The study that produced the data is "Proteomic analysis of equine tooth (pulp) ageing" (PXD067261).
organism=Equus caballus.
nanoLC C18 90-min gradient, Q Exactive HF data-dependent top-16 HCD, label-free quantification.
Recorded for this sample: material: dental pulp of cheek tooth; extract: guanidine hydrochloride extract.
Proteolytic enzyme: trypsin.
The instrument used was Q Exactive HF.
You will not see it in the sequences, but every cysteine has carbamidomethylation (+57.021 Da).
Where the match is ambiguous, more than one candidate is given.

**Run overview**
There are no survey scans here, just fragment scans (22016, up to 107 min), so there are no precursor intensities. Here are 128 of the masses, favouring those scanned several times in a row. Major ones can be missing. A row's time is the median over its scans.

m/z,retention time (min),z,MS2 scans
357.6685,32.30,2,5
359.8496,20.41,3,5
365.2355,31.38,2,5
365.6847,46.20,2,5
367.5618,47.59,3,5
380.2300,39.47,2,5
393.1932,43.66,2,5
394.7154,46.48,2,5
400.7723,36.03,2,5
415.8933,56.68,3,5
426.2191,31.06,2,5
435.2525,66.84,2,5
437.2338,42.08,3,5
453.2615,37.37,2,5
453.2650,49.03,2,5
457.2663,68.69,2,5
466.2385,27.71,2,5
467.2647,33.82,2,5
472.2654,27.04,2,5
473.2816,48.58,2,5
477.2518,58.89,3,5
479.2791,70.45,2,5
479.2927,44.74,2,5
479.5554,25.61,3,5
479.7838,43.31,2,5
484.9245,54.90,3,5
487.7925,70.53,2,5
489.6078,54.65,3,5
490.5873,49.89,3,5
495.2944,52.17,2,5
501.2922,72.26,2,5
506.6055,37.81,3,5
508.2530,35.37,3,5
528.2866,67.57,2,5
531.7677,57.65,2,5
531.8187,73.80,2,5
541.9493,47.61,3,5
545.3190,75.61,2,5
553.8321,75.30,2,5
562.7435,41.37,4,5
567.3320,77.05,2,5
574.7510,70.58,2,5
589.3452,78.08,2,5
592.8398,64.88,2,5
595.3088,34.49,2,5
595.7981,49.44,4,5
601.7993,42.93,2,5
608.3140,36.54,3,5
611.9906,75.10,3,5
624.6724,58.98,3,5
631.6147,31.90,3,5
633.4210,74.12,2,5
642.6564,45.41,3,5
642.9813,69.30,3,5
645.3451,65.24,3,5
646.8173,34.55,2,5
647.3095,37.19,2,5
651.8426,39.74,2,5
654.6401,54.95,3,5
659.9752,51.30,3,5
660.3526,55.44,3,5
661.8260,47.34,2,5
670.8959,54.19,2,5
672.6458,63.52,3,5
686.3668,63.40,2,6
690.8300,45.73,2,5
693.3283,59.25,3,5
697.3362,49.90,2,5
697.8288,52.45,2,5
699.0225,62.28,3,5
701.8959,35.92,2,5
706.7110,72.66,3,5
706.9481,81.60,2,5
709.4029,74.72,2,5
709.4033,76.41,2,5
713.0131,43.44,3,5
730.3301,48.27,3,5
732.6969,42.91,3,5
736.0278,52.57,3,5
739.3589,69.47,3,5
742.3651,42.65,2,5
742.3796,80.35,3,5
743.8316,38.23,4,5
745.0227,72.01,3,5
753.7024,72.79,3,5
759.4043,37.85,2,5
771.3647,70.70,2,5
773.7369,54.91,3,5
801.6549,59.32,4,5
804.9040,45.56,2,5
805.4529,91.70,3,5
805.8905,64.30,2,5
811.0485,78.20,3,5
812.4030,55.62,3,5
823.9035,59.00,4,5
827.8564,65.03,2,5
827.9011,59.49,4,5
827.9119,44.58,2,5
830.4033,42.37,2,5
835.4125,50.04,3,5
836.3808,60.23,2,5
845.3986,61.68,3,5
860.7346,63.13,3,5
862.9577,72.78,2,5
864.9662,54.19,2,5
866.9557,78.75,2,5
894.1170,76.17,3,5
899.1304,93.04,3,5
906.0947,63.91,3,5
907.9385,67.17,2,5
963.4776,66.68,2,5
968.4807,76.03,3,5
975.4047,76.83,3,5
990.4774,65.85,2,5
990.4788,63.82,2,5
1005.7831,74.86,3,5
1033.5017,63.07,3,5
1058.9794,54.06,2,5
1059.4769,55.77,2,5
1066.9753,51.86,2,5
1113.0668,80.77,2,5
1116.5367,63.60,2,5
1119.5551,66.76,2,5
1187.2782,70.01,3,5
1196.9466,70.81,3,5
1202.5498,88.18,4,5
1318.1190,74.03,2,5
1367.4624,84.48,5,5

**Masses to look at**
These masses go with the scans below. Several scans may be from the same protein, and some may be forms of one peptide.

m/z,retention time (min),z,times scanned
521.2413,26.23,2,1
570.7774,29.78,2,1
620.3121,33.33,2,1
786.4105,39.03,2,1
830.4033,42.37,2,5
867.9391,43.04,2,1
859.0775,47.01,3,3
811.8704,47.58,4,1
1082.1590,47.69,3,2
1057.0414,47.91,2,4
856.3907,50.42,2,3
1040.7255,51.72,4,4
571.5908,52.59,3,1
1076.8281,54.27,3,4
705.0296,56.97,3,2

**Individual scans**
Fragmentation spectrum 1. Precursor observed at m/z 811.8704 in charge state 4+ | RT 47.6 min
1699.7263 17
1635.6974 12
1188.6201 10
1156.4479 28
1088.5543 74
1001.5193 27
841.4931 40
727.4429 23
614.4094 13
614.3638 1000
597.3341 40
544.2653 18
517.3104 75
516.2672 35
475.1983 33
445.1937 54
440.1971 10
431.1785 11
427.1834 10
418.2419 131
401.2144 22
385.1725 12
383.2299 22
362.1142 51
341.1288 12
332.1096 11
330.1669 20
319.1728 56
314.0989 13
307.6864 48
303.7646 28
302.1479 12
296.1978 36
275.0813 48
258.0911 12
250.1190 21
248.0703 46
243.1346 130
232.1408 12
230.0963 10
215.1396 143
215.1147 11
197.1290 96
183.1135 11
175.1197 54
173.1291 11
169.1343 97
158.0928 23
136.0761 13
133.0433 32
Proposed peptide: LESDVSAQM[Oxidation]EYCRNPCTVSCNIPVVSGR, 99%
Protein: Fibrinogen beta chain (FGB, F6PH38)
Fragment assignments:
y6: 614.3638
a2: 215.1396
y4: 418.2419
b2: 243.1346
int(PV-CO): 169.1343
int(PV): 197.1290
y5: 517.3104
y10: 1088.5543
y3: 319.1728
b4: 445.1937
y1: 175.1197
int(SCN): 362.1142
y6++: 307.6864
int(CN): 275.0813
int(SC): 248.0703
y6-NH3: 597.3341
y8: 841.4931
int(PVV): 296.1978
a5: 516.2672
int(SCNI): 475.1983
imm(C(cam)): 133.0433
y9: 1001.5193
y7: 727.4429
y1-NH3: 158.0928
y4-NH3: 401.2144
int(PVVS): 383.2299
b3: 330.1669
b5: 544.2653
int(ESD-H2O): 314.0989
imm(Y): 136.0761
y2: 232.1408
y3-NH3: 302.1479
int(PC): 258.0911
int(ESDV): 431.1785
int(ESD): 332.1096
y2-NH3: 215.1147
int(PC-CO): 230.0963
b4-H2O: 427.1834

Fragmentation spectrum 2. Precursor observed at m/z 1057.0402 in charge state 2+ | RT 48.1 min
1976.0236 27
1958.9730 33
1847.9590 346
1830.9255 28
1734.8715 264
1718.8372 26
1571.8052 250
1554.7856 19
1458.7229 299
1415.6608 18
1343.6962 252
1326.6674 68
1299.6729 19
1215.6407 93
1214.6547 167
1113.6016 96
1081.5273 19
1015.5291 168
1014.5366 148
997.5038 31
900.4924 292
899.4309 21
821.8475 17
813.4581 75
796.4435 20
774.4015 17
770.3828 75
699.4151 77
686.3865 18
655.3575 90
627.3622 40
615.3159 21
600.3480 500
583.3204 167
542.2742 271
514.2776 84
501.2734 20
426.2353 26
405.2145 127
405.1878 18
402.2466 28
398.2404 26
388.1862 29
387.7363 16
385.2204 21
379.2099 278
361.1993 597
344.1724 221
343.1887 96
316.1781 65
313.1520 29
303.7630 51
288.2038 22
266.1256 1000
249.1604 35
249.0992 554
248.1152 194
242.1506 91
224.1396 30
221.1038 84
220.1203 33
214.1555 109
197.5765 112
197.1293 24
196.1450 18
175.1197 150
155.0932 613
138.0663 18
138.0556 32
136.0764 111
Proposed peptide: HQLYIDETVNSNVPTNIR, 99%
Protein: Fibrinogen beta chain (FGB, F6PH38)
Fragment assignments:
b2: 266.1256
b3-H2O: 361.1993
b2-NH3: 249.0992
y5: 600.3480
y16: 1847.9590
y13: 1458.7229
y8: 900.4924
b3: 379.2099
b4: 542.2742
y15: 1734.8715
y12: 1343.6962
y14: 1571.8052
b2-H2O: 248.1152
y11: 1214.6547
y5-NH3: 583.3204
y1: 175.1197
y9: 1014.5366
int(QLY): 405.2145
imm(Y): 136.0764
int(QL-CO): 214.1555
y10: 1113.6016
int(QL): 242.1506
b5: 655.3575
a4: 514.2776
y6: 699.4151
b6: 770.3828
y7: 813.4581
y12-NH3: 1326.6674
a5: 627.3622
y17-NH3: 1958.9730
y9-NH3: 997.5038
int(PTN): 313.1520
y16-NH3: 1830.9255
y3: 402.2466
y17: 1976.0236
int(PTNI): 426.2353
int(VP): 197.1293
y2: 288.2038
b7: 899.4309
y3-NH3: 385.2204
b9-H2O: 1081.5273
y14-NH3: 1554.7856

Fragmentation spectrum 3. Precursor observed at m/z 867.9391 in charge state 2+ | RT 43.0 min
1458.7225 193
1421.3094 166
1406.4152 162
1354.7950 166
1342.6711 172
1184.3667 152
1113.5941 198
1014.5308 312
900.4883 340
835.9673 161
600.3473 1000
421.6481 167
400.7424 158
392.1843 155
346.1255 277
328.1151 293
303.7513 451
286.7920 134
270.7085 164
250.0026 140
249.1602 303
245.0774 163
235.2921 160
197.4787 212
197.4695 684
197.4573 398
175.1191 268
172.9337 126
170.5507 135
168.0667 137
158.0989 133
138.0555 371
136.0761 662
Against scan 2, the neutral mass is about 378.20 Da lighter. The peaks in common include that scan's y1, y5, y8, y9, y10 and y13. Moved by the same mass: scan 2's b6 to 392.1843 (b3 here).
Proposed peptide: YIDETVNSNVPTNIR, 99%
Protein: Fibrinogen beta chain (FGB, F6PH38)
Fragment assignments:
y5: 600.3473
imm(Y): 136.0761
y8: 900.4883
y9: 1014.5308
a2: 249.1602
int(DET-H2O): 328.1151
int(DET): 346.1255
y1: 175.1191
y10: 1113.5941
y13: 1458.7225
b3: 392.1843

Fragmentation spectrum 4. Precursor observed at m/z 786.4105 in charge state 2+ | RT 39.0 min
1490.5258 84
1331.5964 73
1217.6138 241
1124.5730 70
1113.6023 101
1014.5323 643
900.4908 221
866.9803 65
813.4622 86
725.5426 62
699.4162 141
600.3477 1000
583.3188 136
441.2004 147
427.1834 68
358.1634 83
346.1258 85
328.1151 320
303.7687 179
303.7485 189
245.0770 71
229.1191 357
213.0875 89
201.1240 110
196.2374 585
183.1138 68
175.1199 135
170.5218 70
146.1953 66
Relative to scan 3, the neutral mass is about 163.06 Da lighter. Recurring here: that scan's y1, y5, y8, y9 and y10.
Proposed peptide: IDETVNSNVPTNIR, 99%
Protein: Fibrinogen beta chain (FGB, F6PH38)
Fragment assignments:
y5: 600.3477
y9: 1014.5323
b2: 229.1191
int(DET-H2O): 328.1151
y8: 900.4908
b4-H2O: 441.2004
y6: 699.4162
y5-NH3: 583.3188
y1: 175.1199
a2: 201.1240
y10: 1113.6023
y7: 813.4622
int(DET): 346.1258
b3: 358.1634
int(DE): 245.0770

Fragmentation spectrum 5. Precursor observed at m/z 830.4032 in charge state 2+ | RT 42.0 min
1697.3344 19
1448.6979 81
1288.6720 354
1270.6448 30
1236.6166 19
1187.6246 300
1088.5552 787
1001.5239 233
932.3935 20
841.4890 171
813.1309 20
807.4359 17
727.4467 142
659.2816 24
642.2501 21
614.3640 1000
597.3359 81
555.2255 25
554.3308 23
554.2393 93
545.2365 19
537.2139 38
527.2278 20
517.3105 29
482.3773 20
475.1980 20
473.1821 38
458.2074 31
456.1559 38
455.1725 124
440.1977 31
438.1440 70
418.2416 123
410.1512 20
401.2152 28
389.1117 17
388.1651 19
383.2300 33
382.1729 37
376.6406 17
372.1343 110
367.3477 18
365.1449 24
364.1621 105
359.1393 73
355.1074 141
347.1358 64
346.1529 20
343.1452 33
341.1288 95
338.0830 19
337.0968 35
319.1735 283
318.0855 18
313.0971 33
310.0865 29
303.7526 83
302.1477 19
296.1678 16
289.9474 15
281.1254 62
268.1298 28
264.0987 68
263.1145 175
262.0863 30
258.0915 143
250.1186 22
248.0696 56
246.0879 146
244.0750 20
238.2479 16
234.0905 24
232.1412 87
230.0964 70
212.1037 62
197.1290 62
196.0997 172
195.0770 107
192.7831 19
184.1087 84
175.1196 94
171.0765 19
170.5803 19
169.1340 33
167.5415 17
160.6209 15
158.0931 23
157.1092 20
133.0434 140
Against scan 1, the neutral mass is about 1584.66 Da lighter. Shared peaks include that scan's y3, y4, y5, y6, y7, y8, y9 and y10.
Proposed peptide: NPCTVSCNIPVVSGR, 99%
Protein: Fibrinogen beta chain (FGB, F6PH38)
Fragment assignments:
y6: 614.3640
y10: 1088.5552
y12: 1288.6720
y11: 1187.6246
y3: 319.1735
y9: 1001.5239
y8: 841.4890
int(PC): 258.0915
y7: 727.4467
b3-NH3: 355.1074
imm(C(cam)): 133.0434
b4-H2O: 455.1725
y4: 418.2416
b3: 372.1343
b2-NH3: 195.0770
int(PCT-H2O): 341.1288
y1: 175.1196
b5-H2O: 554.2393
y2: 232.1412
a2: 184.1087
y6-NH3: 597.3359
y13: 1448.6979
int(PCT): 359.1393
int(PC-CO): 230.0964
b2: 212.1037
int(PV): 197.1290
int(SC): 248.0696
b4-NH3: 456.1559
b4: 473.1821
int(PV-CO): 169.1340
int(PVVS): 383.2300
int(PCTV): 458.2074
int(CT): 262.0863
y5: 517.3105
y4-NH3: 401.2152
b5-NH3: 555.2255
b6: 659.2816
int(CT-CO): 234.0905
y1-NH3: 158.0931
int(CT-H2O): 244.0750
int(SCNI): 475.1980
y1-H2O: 157.1092
int(PCTVS): 545.2365
y3-NH3: 302.1477
int(CNI): 388.1651

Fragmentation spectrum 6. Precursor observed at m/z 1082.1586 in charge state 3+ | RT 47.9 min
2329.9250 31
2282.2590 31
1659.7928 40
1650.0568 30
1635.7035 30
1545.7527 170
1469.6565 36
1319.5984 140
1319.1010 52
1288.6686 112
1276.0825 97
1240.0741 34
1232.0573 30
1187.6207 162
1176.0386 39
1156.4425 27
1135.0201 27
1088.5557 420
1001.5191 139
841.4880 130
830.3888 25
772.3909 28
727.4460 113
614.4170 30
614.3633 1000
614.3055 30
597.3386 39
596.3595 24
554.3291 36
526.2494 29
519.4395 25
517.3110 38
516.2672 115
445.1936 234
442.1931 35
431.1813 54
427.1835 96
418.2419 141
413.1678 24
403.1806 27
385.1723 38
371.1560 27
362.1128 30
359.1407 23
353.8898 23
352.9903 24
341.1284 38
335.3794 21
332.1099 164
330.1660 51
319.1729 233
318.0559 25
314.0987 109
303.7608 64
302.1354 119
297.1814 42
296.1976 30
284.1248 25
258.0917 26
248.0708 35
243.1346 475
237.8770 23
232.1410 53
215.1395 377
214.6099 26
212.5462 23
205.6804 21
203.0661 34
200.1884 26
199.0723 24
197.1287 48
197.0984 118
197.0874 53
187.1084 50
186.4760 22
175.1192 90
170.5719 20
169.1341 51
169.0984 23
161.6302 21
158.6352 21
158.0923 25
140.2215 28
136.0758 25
Same neutral mass as scan 1, at another charge and at about the same time. Recurring here: that scan's y3, y4, y5, y6, y7, y8, y9 and y10.
Proposed peptide: LESDVSAQM[Oxidation]EYCRNPCTVSCNIPVVSGR, 99%
Protein: Fibrinogen beta chain (FGB, F6PH38)
Fragment assignments:
y6: 614.3633
b2: 243.1346
y10: 1088.5557
a2: 215.1395
b4: 445.1936
y3: 319.1729
y14: 1545.7527
int(ESD): 332.1099
y11: 1187.6207
y4: 418.2419
y9: 1001.5191
y8: 841.4880
int(SDV): 302.1354
y7: 727.4460
y12: 1288.6686
int(ESD-H2O): 314.0987
b4-H2O: 427.1835
y1: 175.1192
int(CRN): 431.1813
y2: 232.1410
int(PV-CO): 169.1341
b3: 330.1660
int(VS): 187.1084
int(PV): 197.1287
y15: 1659.7928
y6-NH3: 597.3386
int(PCT-H2O): 341.1284
y5: 517.3110
int(SC): 248.0708
int(SD): 203.0661
int(SCN): 362.1128
b14-CH4SO: 1635.7035
int(PVV): 296.1976
b5-H2O: 526.2494
int(PC): 258.0917
imm(Y): 136.0758
int(SDV-H2O): 284.1248
y1-NH3: 158.0923
b8: 830.3888
int(VS-H2O): 169.0984
int(PCT): 359.1407

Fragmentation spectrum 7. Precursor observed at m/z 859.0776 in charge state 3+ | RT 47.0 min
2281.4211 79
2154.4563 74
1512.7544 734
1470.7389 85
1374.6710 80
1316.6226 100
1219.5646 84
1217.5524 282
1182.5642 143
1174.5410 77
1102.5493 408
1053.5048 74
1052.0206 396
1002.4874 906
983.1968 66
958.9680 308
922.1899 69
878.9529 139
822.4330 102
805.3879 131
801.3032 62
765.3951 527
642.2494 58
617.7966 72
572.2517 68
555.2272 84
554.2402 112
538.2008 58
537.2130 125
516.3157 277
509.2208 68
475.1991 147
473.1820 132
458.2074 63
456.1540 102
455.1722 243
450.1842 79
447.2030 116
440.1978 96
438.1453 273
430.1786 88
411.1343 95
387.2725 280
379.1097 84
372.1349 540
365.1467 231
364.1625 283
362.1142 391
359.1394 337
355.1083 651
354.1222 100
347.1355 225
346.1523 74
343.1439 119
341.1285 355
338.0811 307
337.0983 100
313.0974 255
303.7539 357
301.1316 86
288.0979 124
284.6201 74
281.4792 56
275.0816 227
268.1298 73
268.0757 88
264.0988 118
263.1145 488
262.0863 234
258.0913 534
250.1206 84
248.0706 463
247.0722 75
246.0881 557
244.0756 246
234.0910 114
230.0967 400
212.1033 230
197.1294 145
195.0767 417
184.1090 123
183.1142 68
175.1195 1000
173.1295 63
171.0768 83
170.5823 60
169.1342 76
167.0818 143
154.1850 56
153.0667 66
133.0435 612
Compared with scan 5, this peptide measures about 915.42 Da heavier. The peaks in common include scan 5's b2, b3, b4 and y1.
Proposed peptide: NPCTVSCNIPVVSGRECEEVIR, 99%
Protein: Fibrinogen beta chain (FGB, F6PH38)
Fragment assignments:
y1: 175.1195
y17++: 1002.4874
y13-NH3: 1512.7544
b3-NH3: 355.1083
imm(C(cam)): 133.0435
b3: 372.1349
int(PC): 258.0913
y13++: 765.3951
int(SC): 248.0706
b2-NH3: 195.0767
y19++: 1102.5493
int(PC-CO): 230.0967
y18++: 1052.0206
int(SCN): 362.1142
int(PCT-H2O): 341.1285
int(PCT): 359.1394
y16++: 958.9680
y10-NH3: 1217.5524
y3: 387.2725
y4: 516.3157
int(CT-H2O): 244.0756
b4-H2O: 455.1722
int(CT): 262.0863
b2: 212.1033
int(CN): 275.0816
int(SCNI): 475.1991
int(PV): 197.1294
y20++: 1182.5642
y15++: 878.9529
b4: 473.1820
y6: 805.3879
a2: 184.1090
int(CT-CO): 234.0910
b5-H2O: 554.2402
b4-NH3: 456.1540
b3-H2O: 354.1222
y11-NH3: 1316.6226
b5-NH3: 555.2272
int(PV-CO): 169.1342
y10++: 617.7966
b5: 572.2517
int(PCTV): 458.2074
b7-H2O: 801.3032

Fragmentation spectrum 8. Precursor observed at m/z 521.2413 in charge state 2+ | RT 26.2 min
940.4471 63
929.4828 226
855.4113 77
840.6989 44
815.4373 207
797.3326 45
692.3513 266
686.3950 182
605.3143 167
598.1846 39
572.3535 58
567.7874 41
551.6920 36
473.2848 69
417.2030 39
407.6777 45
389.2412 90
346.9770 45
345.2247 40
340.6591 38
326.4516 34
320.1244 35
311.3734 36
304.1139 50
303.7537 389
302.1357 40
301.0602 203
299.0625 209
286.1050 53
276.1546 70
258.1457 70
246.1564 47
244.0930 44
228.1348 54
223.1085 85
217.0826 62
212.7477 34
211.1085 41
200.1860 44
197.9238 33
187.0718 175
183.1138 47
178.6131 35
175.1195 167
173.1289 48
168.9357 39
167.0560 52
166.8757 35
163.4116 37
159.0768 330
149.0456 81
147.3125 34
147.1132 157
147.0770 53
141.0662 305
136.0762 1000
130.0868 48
Proposed peptide: GEYSSELEK, 99%
Protein: Fibrinogen beta chain (FGB, F6PH38)
Fragment assignments:
imm(Y): 136.0762
a2: 159.0768
y6: 692.3513
b2: 187.0718
y5: 605.3143
y1: 147.1132
y3: 389.2412
y7: 855.4113
y2: 276.1546
y2-H2O: 258.1457
int(SE): 217.0826
int(SSE-H2O): 286.1050
int(SSE): 304.1139
y1-NH3: 130.0868

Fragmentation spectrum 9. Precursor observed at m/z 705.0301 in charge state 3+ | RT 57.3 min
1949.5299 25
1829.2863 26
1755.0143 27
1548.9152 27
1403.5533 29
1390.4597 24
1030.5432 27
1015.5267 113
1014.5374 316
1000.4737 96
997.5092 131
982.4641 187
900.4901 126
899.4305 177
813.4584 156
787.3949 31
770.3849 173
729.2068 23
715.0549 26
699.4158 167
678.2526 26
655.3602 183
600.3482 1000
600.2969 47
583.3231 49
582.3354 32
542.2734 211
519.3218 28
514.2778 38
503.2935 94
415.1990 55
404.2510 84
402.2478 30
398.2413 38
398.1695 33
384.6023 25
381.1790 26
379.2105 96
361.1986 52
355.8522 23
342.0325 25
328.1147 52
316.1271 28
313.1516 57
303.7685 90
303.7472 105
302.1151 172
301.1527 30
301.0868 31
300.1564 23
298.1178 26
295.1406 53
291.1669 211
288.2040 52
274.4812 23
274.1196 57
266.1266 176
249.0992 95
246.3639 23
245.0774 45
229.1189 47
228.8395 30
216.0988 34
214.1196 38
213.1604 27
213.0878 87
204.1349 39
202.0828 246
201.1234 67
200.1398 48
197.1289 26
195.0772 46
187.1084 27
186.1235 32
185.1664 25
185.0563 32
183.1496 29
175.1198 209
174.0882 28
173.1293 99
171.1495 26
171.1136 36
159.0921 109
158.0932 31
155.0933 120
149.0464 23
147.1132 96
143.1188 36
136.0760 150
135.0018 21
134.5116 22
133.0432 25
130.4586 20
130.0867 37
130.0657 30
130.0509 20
The same neutral mass as scan 2, in a different charge state, but 9 min later. The peaks in common include that scan's y1, y2, y3, y5, y6, y7, y8 and y9.
Proposed peptide: HQLYIDETVNSNVPTNIR, 99%
Protein: Fibrinogen beta chain (FGB, F6PH38)
Fragment assignments:
y5: 600.3482
y9: 1014.5374
int(NS): 202.0828
b4: 542.2734
y1: 175.1198
b8-H2O: 982.4641
b5: 655.3602
b7: 899.4305
b2: 266.1266
b6: 770.3849
y6: 699.4158
y7: 813.4584
imm(Y): 136.0760
y9-NH3: 997.5092
y8: 900.4901
int(TV-CO): 173.1293
b8: 1000.4737
b3: 379.2105
b2-NH3: 249.0992
y4: 503.2935
int(TV): 201.1234
int(PTN): 313.1516
int(PTN-H2O): 295.1406
b3-H2O: 361.1986
y2: 288.2040
y5-NH3: 583.3231
int(ID): 229.1189
int(DE): 245.0774
a4: 514.2778
int(VN): 214.1196
int(TN): 216.0988
int(VN-CO): 186.1235
y5-H2O: 582.3354
y1-NH3: 158.0932
y3: 402.2478
int(VNS): 301.1527
int(NSN): 316.1271
int(NS-CO): 174.0882
int(VP): 197.1289
int(NSN-H2O): 298.1178

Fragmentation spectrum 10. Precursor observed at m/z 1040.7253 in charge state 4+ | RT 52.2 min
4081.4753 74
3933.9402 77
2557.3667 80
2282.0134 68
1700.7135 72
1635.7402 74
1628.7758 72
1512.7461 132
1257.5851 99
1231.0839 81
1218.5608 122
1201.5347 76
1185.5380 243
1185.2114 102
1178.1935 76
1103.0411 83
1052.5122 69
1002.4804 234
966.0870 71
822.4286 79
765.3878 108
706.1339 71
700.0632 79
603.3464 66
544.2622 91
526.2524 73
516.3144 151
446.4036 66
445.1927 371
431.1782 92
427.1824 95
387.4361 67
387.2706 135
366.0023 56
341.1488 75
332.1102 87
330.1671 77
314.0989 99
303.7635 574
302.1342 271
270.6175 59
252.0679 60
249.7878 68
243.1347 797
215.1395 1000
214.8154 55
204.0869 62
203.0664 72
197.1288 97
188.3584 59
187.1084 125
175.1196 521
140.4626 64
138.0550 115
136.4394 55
Relative to scan 6, the neutral mass is about 915.42 Da heavier. Recurring here: that scan's b2, b3, b4 and y1.
Proposed peptide: LESDVSAQM[Oxidation]EYCRNPCTVSCNIPVVSGRECEEVIR, 90%
Protein: Fibrinogen beta chain (FGB, F6PH38)
Fragment assignments:
a2: 215.1395
b2: 243.1347
y1: 175.1196
b4: 445.1927
int(SDV): 302.1342
y17++: 1002.4804
y4: 516.3144
y3: 387.2706
y13-NH3: 1512.7461
int(VS): 187.1084
y13++: 765.3878
int(ESD-H2O): 314.0989
int(PV): 197.1288
b4-H2O: 427.1824
int(ESDV): 431.1782
b5: 544.2622
int(ESD): 332.1102
y21++: 1231.0839
b3: 330.1671
b5-H2O: 526.2524
int(SD): 203.0664

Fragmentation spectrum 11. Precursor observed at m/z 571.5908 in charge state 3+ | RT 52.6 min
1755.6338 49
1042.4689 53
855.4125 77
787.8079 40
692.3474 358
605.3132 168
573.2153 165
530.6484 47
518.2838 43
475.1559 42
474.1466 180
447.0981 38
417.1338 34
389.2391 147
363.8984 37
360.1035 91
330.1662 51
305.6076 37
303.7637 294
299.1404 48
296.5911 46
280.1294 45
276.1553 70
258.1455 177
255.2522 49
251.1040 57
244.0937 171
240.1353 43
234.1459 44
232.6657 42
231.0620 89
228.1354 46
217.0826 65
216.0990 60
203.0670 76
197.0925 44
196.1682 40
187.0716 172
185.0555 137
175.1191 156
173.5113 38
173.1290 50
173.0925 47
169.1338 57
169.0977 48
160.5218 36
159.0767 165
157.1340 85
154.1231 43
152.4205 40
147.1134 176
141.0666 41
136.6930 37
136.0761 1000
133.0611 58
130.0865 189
Against scan 8, this peptide measures about 671.28 Da heavier. Recurring here: scan 8's y1, y2, y3, y5, y6 and y7.
Proposed peptide: DN[Deamidated]ENVVGEYSSELEK, 98%
Protein: Fibrinogen beta chain (FGB, F6PH38)
Fragment assignments:
imm(Y): 136.0761
y6: 692.3474
y1-NH3: 130.0865
b4: 474.1466
y2-H2O: 258.1455
y1: 147.1134
int(GE): 187.0716
int(EN): 244.0937
y5: 605.3132
b5: 573.2153
int(GE-CO): 159.0767
y3: 389.2391
b3: 360.1035
b2: 231.0620
y7: 855.4125
a2: 203.0670
y2: 276.1553
int(SE): 217.0826
int(EN-CO): 216.0990
int(YS): 251.1040
int(SEL): 330.1662
y4: 518.2838

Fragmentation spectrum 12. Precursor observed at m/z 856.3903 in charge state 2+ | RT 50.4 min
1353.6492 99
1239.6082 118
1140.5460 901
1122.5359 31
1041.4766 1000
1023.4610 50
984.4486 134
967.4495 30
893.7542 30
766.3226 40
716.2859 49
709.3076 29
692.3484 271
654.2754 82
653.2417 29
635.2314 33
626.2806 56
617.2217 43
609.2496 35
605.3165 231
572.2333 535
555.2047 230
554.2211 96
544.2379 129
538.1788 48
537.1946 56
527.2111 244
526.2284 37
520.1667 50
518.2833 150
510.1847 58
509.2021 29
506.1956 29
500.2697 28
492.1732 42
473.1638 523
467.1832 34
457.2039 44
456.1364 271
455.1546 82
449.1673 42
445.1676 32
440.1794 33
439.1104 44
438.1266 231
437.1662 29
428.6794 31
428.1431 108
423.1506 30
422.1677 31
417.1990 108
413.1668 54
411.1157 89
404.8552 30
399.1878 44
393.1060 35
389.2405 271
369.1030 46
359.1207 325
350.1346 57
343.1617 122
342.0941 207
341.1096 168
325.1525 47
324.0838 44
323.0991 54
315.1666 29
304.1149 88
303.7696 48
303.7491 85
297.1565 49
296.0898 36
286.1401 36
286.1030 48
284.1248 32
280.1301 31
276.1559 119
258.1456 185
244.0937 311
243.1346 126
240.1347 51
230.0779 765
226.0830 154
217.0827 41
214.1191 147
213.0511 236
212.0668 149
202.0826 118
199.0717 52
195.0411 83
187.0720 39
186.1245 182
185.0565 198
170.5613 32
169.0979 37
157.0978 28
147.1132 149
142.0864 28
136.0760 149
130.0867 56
Relative to scan 11, the neutral mass is about 0.98 Da lighter. Shared peaks include that scan's y1, y2, y3, y4, y5 and y6. Moved by the same mass: that scan's b2 to 230.0779, b3 to 359.1207, b4 to 473.1638, b5 to 572.2333.
Proposed peptide: DNENVVGEYSSELEK, 99%
Protein: Fibrinogen beta chain (FGB, F6PH38)
Fragment assignments:
y9: 1041.4766
y10: 1140.5460
b2: 230.0779
b5: 572.2333
b4: 473.1638
b3: 359.1207
int(NE): 244.0937
y3: 389.2405
b4-NH3: 456.1364
y6: 692.3484
b2-NH3: 213.0511
y5: 605.3165
b5-NH3: 555.2047
b3-NH3: 342.0941
y2-H2O: 258.1456
int(NV-CO): 186.1245
b3-H2O: 341.1096
int(NE-H2O): 226.0830
y4: 518.2833
imm(Y): 136.0760
y1: 147.1132
b2-H2O: 212.0668
int(NV): 214.1191
y8: 984.4486
a5: 544.2379
int(EL): 243.1346
int(ENV): 343.1617
y2: 276.1559
a2: 202.0826
y11: 1239.6082
int(SSEL): 417.1990
y12: 1353.6492
b5-H2O: 554.2211
int(SSE): 304.1149
b4-H2O: 455.1546
b6-NH3: 654.2754
int(GEY): 350.1346
y1-NH3: 130.0867
int(SE-H2O): 199.0717
y9-H2O: 1023.4610
int(SSE-H2O): 286.1030
int(ENV-H2O): 325.1525
int(NENV): 457.2039
int(SE): 217.0827
int(GE): 187.0720
int(VGE): 286.1401
a4: 445.1676
y10-H2O: 1122.5359
int(GEYS): 437.1662
y4-H2O: 500.2697
int(VG): 157.0978

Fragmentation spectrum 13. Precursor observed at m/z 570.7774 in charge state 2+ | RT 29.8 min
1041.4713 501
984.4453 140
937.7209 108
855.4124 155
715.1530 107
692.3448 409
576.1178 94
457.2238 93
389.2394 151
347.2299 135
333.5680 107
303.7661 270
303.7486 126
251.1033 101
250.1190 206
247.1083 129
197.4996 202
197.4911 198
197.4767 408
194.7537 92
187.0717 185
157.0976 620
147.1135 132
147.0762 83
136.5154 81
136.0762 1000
Relative to scan 8, this peptide measures about 99.07 Da heavier. Recurring here: scan 8's y1, y3, y6 and y7.
Proposed peptide: VGEYSSELEK, 99%
Protein: Fibrinogen beta chain (FGB, F6PH38)
Fragment assignments:
imm(Y): 136.0762
b2: 157.0976
y9: 1041.4713
y6: 692.3448
int(GE): 187.0717
y7: 855.4124
y3: 389.2394
y8: 984.4453
y1: 147.1135
int(YS): 251.1033

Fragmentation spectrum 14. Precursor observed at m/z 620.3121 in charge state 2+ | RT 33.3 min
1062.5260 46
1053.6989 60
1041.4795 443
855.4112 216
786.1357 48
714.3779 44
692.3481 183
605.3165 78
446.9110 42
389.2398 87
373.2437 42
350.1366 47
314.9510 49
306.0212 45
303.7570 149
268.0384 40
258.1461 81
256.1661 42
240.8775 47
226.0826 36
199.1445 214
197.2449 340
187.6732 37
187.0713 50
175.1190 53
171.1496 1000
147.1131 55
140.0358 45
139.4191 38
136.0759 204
Against scan 13, this peptide measures about 99.07 Da heavier. Shared peaks include scan 13's y1, y3, y6, y7 and y9. Shifted by that mass: that scan's b2 to 256.1661 (b3 here).
Proposed peptide: VVGEYSSELEK, 99%
Protein: Fibrinogen beta chain (FGB, F6PH38)
Fragment assignments:
a2: 171.1496
y9: 1041.4795
y7: 855.4112
b2: 199.1445
imm(Y): 136.0759
y6: 692.3481
y3: 389.2398
y2-H2O: 258.1461
y5: 605.3165
y1: 147.1131
int(GE): 187.0713
int(GEY): 350.1366
b3: 256.1661

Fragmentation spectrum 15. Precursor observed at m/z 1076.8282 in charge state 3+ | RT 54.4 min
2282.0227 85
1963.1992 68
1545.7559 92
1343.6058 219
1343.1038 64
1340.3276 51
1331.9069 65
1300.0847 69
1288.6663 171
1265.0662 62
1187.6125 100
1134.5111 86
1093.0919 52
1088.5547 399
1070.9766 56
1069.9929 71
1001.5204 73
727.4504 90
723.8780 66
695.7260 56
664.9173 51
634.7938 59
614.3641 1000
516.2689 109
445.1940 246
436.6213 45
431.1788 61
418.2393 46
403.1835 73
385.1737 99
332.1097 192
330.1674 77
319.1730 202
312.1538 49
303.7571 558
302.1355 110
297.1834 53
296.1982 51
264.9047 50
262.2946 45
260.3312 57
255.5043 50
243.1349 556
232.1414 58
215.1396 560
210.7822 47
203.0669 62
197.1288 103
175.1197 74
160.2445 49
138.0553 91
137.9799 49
Against scan 1, this peptide measures about 15.99 Da lighter. The peaks in common include scan 1's y1, y2, y3, y4, y6, y7, y9 and y10.
Proposed peptide: LESDVSAQMEYCRNPCTVSCNIPVVSGR, 99%
Protein: Fibrinogen beta chain (FGB, F6PH38)
Fragment assignments:
y6: 614.3641
a2: 215.1396
b2: 243.1349
y10: 1088.5547
b4: 445.1940
y3: 319.1730
int(ESD): 332.1097
y12: 1288.6663
int(SDV): 302.1355
int(PV): 197.1288
y11: 1187.6125
y14: 1545.7559
y7: 727.4504
y19++: 1134.5111
b3: 330.1674
y1: 175.1197
y9: 1001.5204
y18++: 1069.9929
y23++: 1343.1038
int(SD): 203.0669
int(ESDV): 431.1788
y2: 232.1414
int(PVV): 296.1982
b3-H2O: 312.1538
y4: 418.2393

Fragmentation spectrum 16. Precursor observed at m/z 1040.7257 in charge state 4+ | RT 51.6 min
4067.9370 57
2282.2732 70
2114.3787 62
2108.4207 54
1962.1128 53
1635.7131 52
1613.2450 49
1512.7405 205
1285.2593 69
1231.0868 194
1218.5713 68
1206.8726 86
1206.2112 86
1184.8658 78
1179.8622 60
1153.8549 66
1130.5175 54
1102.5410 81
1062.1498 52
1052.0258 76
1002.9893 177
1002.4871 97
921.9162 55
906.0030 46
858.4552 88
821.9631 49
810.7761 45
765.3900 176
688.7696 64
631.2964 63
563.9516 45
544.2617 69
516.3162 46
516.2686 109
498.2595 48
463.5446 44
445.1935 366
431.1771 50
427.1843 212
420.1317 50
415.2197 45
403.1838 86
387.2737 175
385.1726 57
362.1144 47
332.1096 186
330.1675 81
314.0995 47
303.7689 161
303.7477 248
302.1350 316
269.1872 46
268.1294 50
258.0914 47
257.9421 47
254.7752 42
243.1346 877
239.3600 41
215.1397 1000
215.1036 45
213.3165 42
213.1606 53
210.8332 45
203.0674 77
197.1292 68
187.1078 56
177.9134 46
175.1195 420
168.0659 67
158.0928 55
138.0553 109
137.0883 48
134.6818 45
The same precursor as scan 10. Recurring here: scan 10's b4, b5, y1, y3, y4, y13++, y17++ and y21++.
Proposed peptide: LESDVSAQM[Oxidation]EYCRNPCTVSCNIPVVSGRECEEVIR, 90%
Protein: Fibrinogen beta chain (FGB, F6PH38)
Fragment assignments:
a2: 215.1397
b2: 243.1346
y1: 175.1195
b4: 445.1935
int(SDV): 302.1350
b4-H2O: 427.1843
y13-NH3: 1512.7405
y21++: 1231.0868
int(ESD): 332.1096
y17++ iso1: 1002.9893
y13++: 765.3900
y3: 387.2737
a5: 516.2686
y17++: 1002.4871
y30+++: 1206.2112
b3: 330.1675
y19++: 1102.5410
int(SD): 203.0674
y18++: 1052.0258
b5: 544.2617
int(PV): 197.1292
b6: 631.2964
int(VS): 187.1078
y1-NH3: 158.0928
y9-NH3: 1130.5175
int(VI): 213.1606
b14-CH4SO: 1635.7131
int(ESDV): 431.1771
int(ESD-H2O): 314.0995
int(SCN): 362.1144
int(PC): 258.0914
y4: 516.3162
int(DV): 215.1036

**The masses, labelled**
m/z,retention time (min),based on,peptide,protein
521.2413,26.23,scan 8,GEYSSELEK,FGB
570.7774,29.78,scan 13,VGEYSSELEK,FGB
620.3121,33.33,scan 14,VVGEYSSELEK,FGB
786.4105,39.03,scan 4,IDETVNSNVPTNIR,FGB
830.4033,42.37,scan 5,NPCTVSCNIPVVSGR,FGB
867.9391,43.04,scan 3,YIDETVNSNVPTNIR,FGB
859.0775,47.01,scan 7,NPCTVSCNIPVVSGRECEEVIR,FGB
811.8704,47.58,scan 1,LESDVSAQM[Oxidation]EYCRNPCTVSCNIPVVSGR,FGB
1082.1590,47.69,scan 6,LESDVSAQM[Oxidation]EYCRNPCTVSCNIPVVSGR,FGB
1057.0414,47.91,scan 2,HQLYIDETVNSNVPTNIR,FGB
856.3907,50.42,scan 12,DNENVVGEYSSELEK,FGB
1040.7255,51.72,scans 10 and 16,LESDVSAQM[Oxidation]EYCRNPCTVSCNIPVVSGRECEEVIR,FGB
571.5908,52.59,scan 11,DN[Deamidated]ENVVGEYSSELEK,FGB
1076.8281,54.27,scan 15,LESDVSAQMEYCRNPCTVSCNIPVVSGR,FGB
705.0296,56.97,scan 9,HQLYIDETVNSNVPTNIR,FGB

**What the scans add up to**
- Scans 1, 2, 3, 4, 5, 6, 7, 8, 9, 10, 11, 12, 13, 14, 15 and 16: 11 peptides of Fibrinogen beta chain (FGB, F6PH38). These scans cover residues 168-200 and 216-250 of its 495 residues.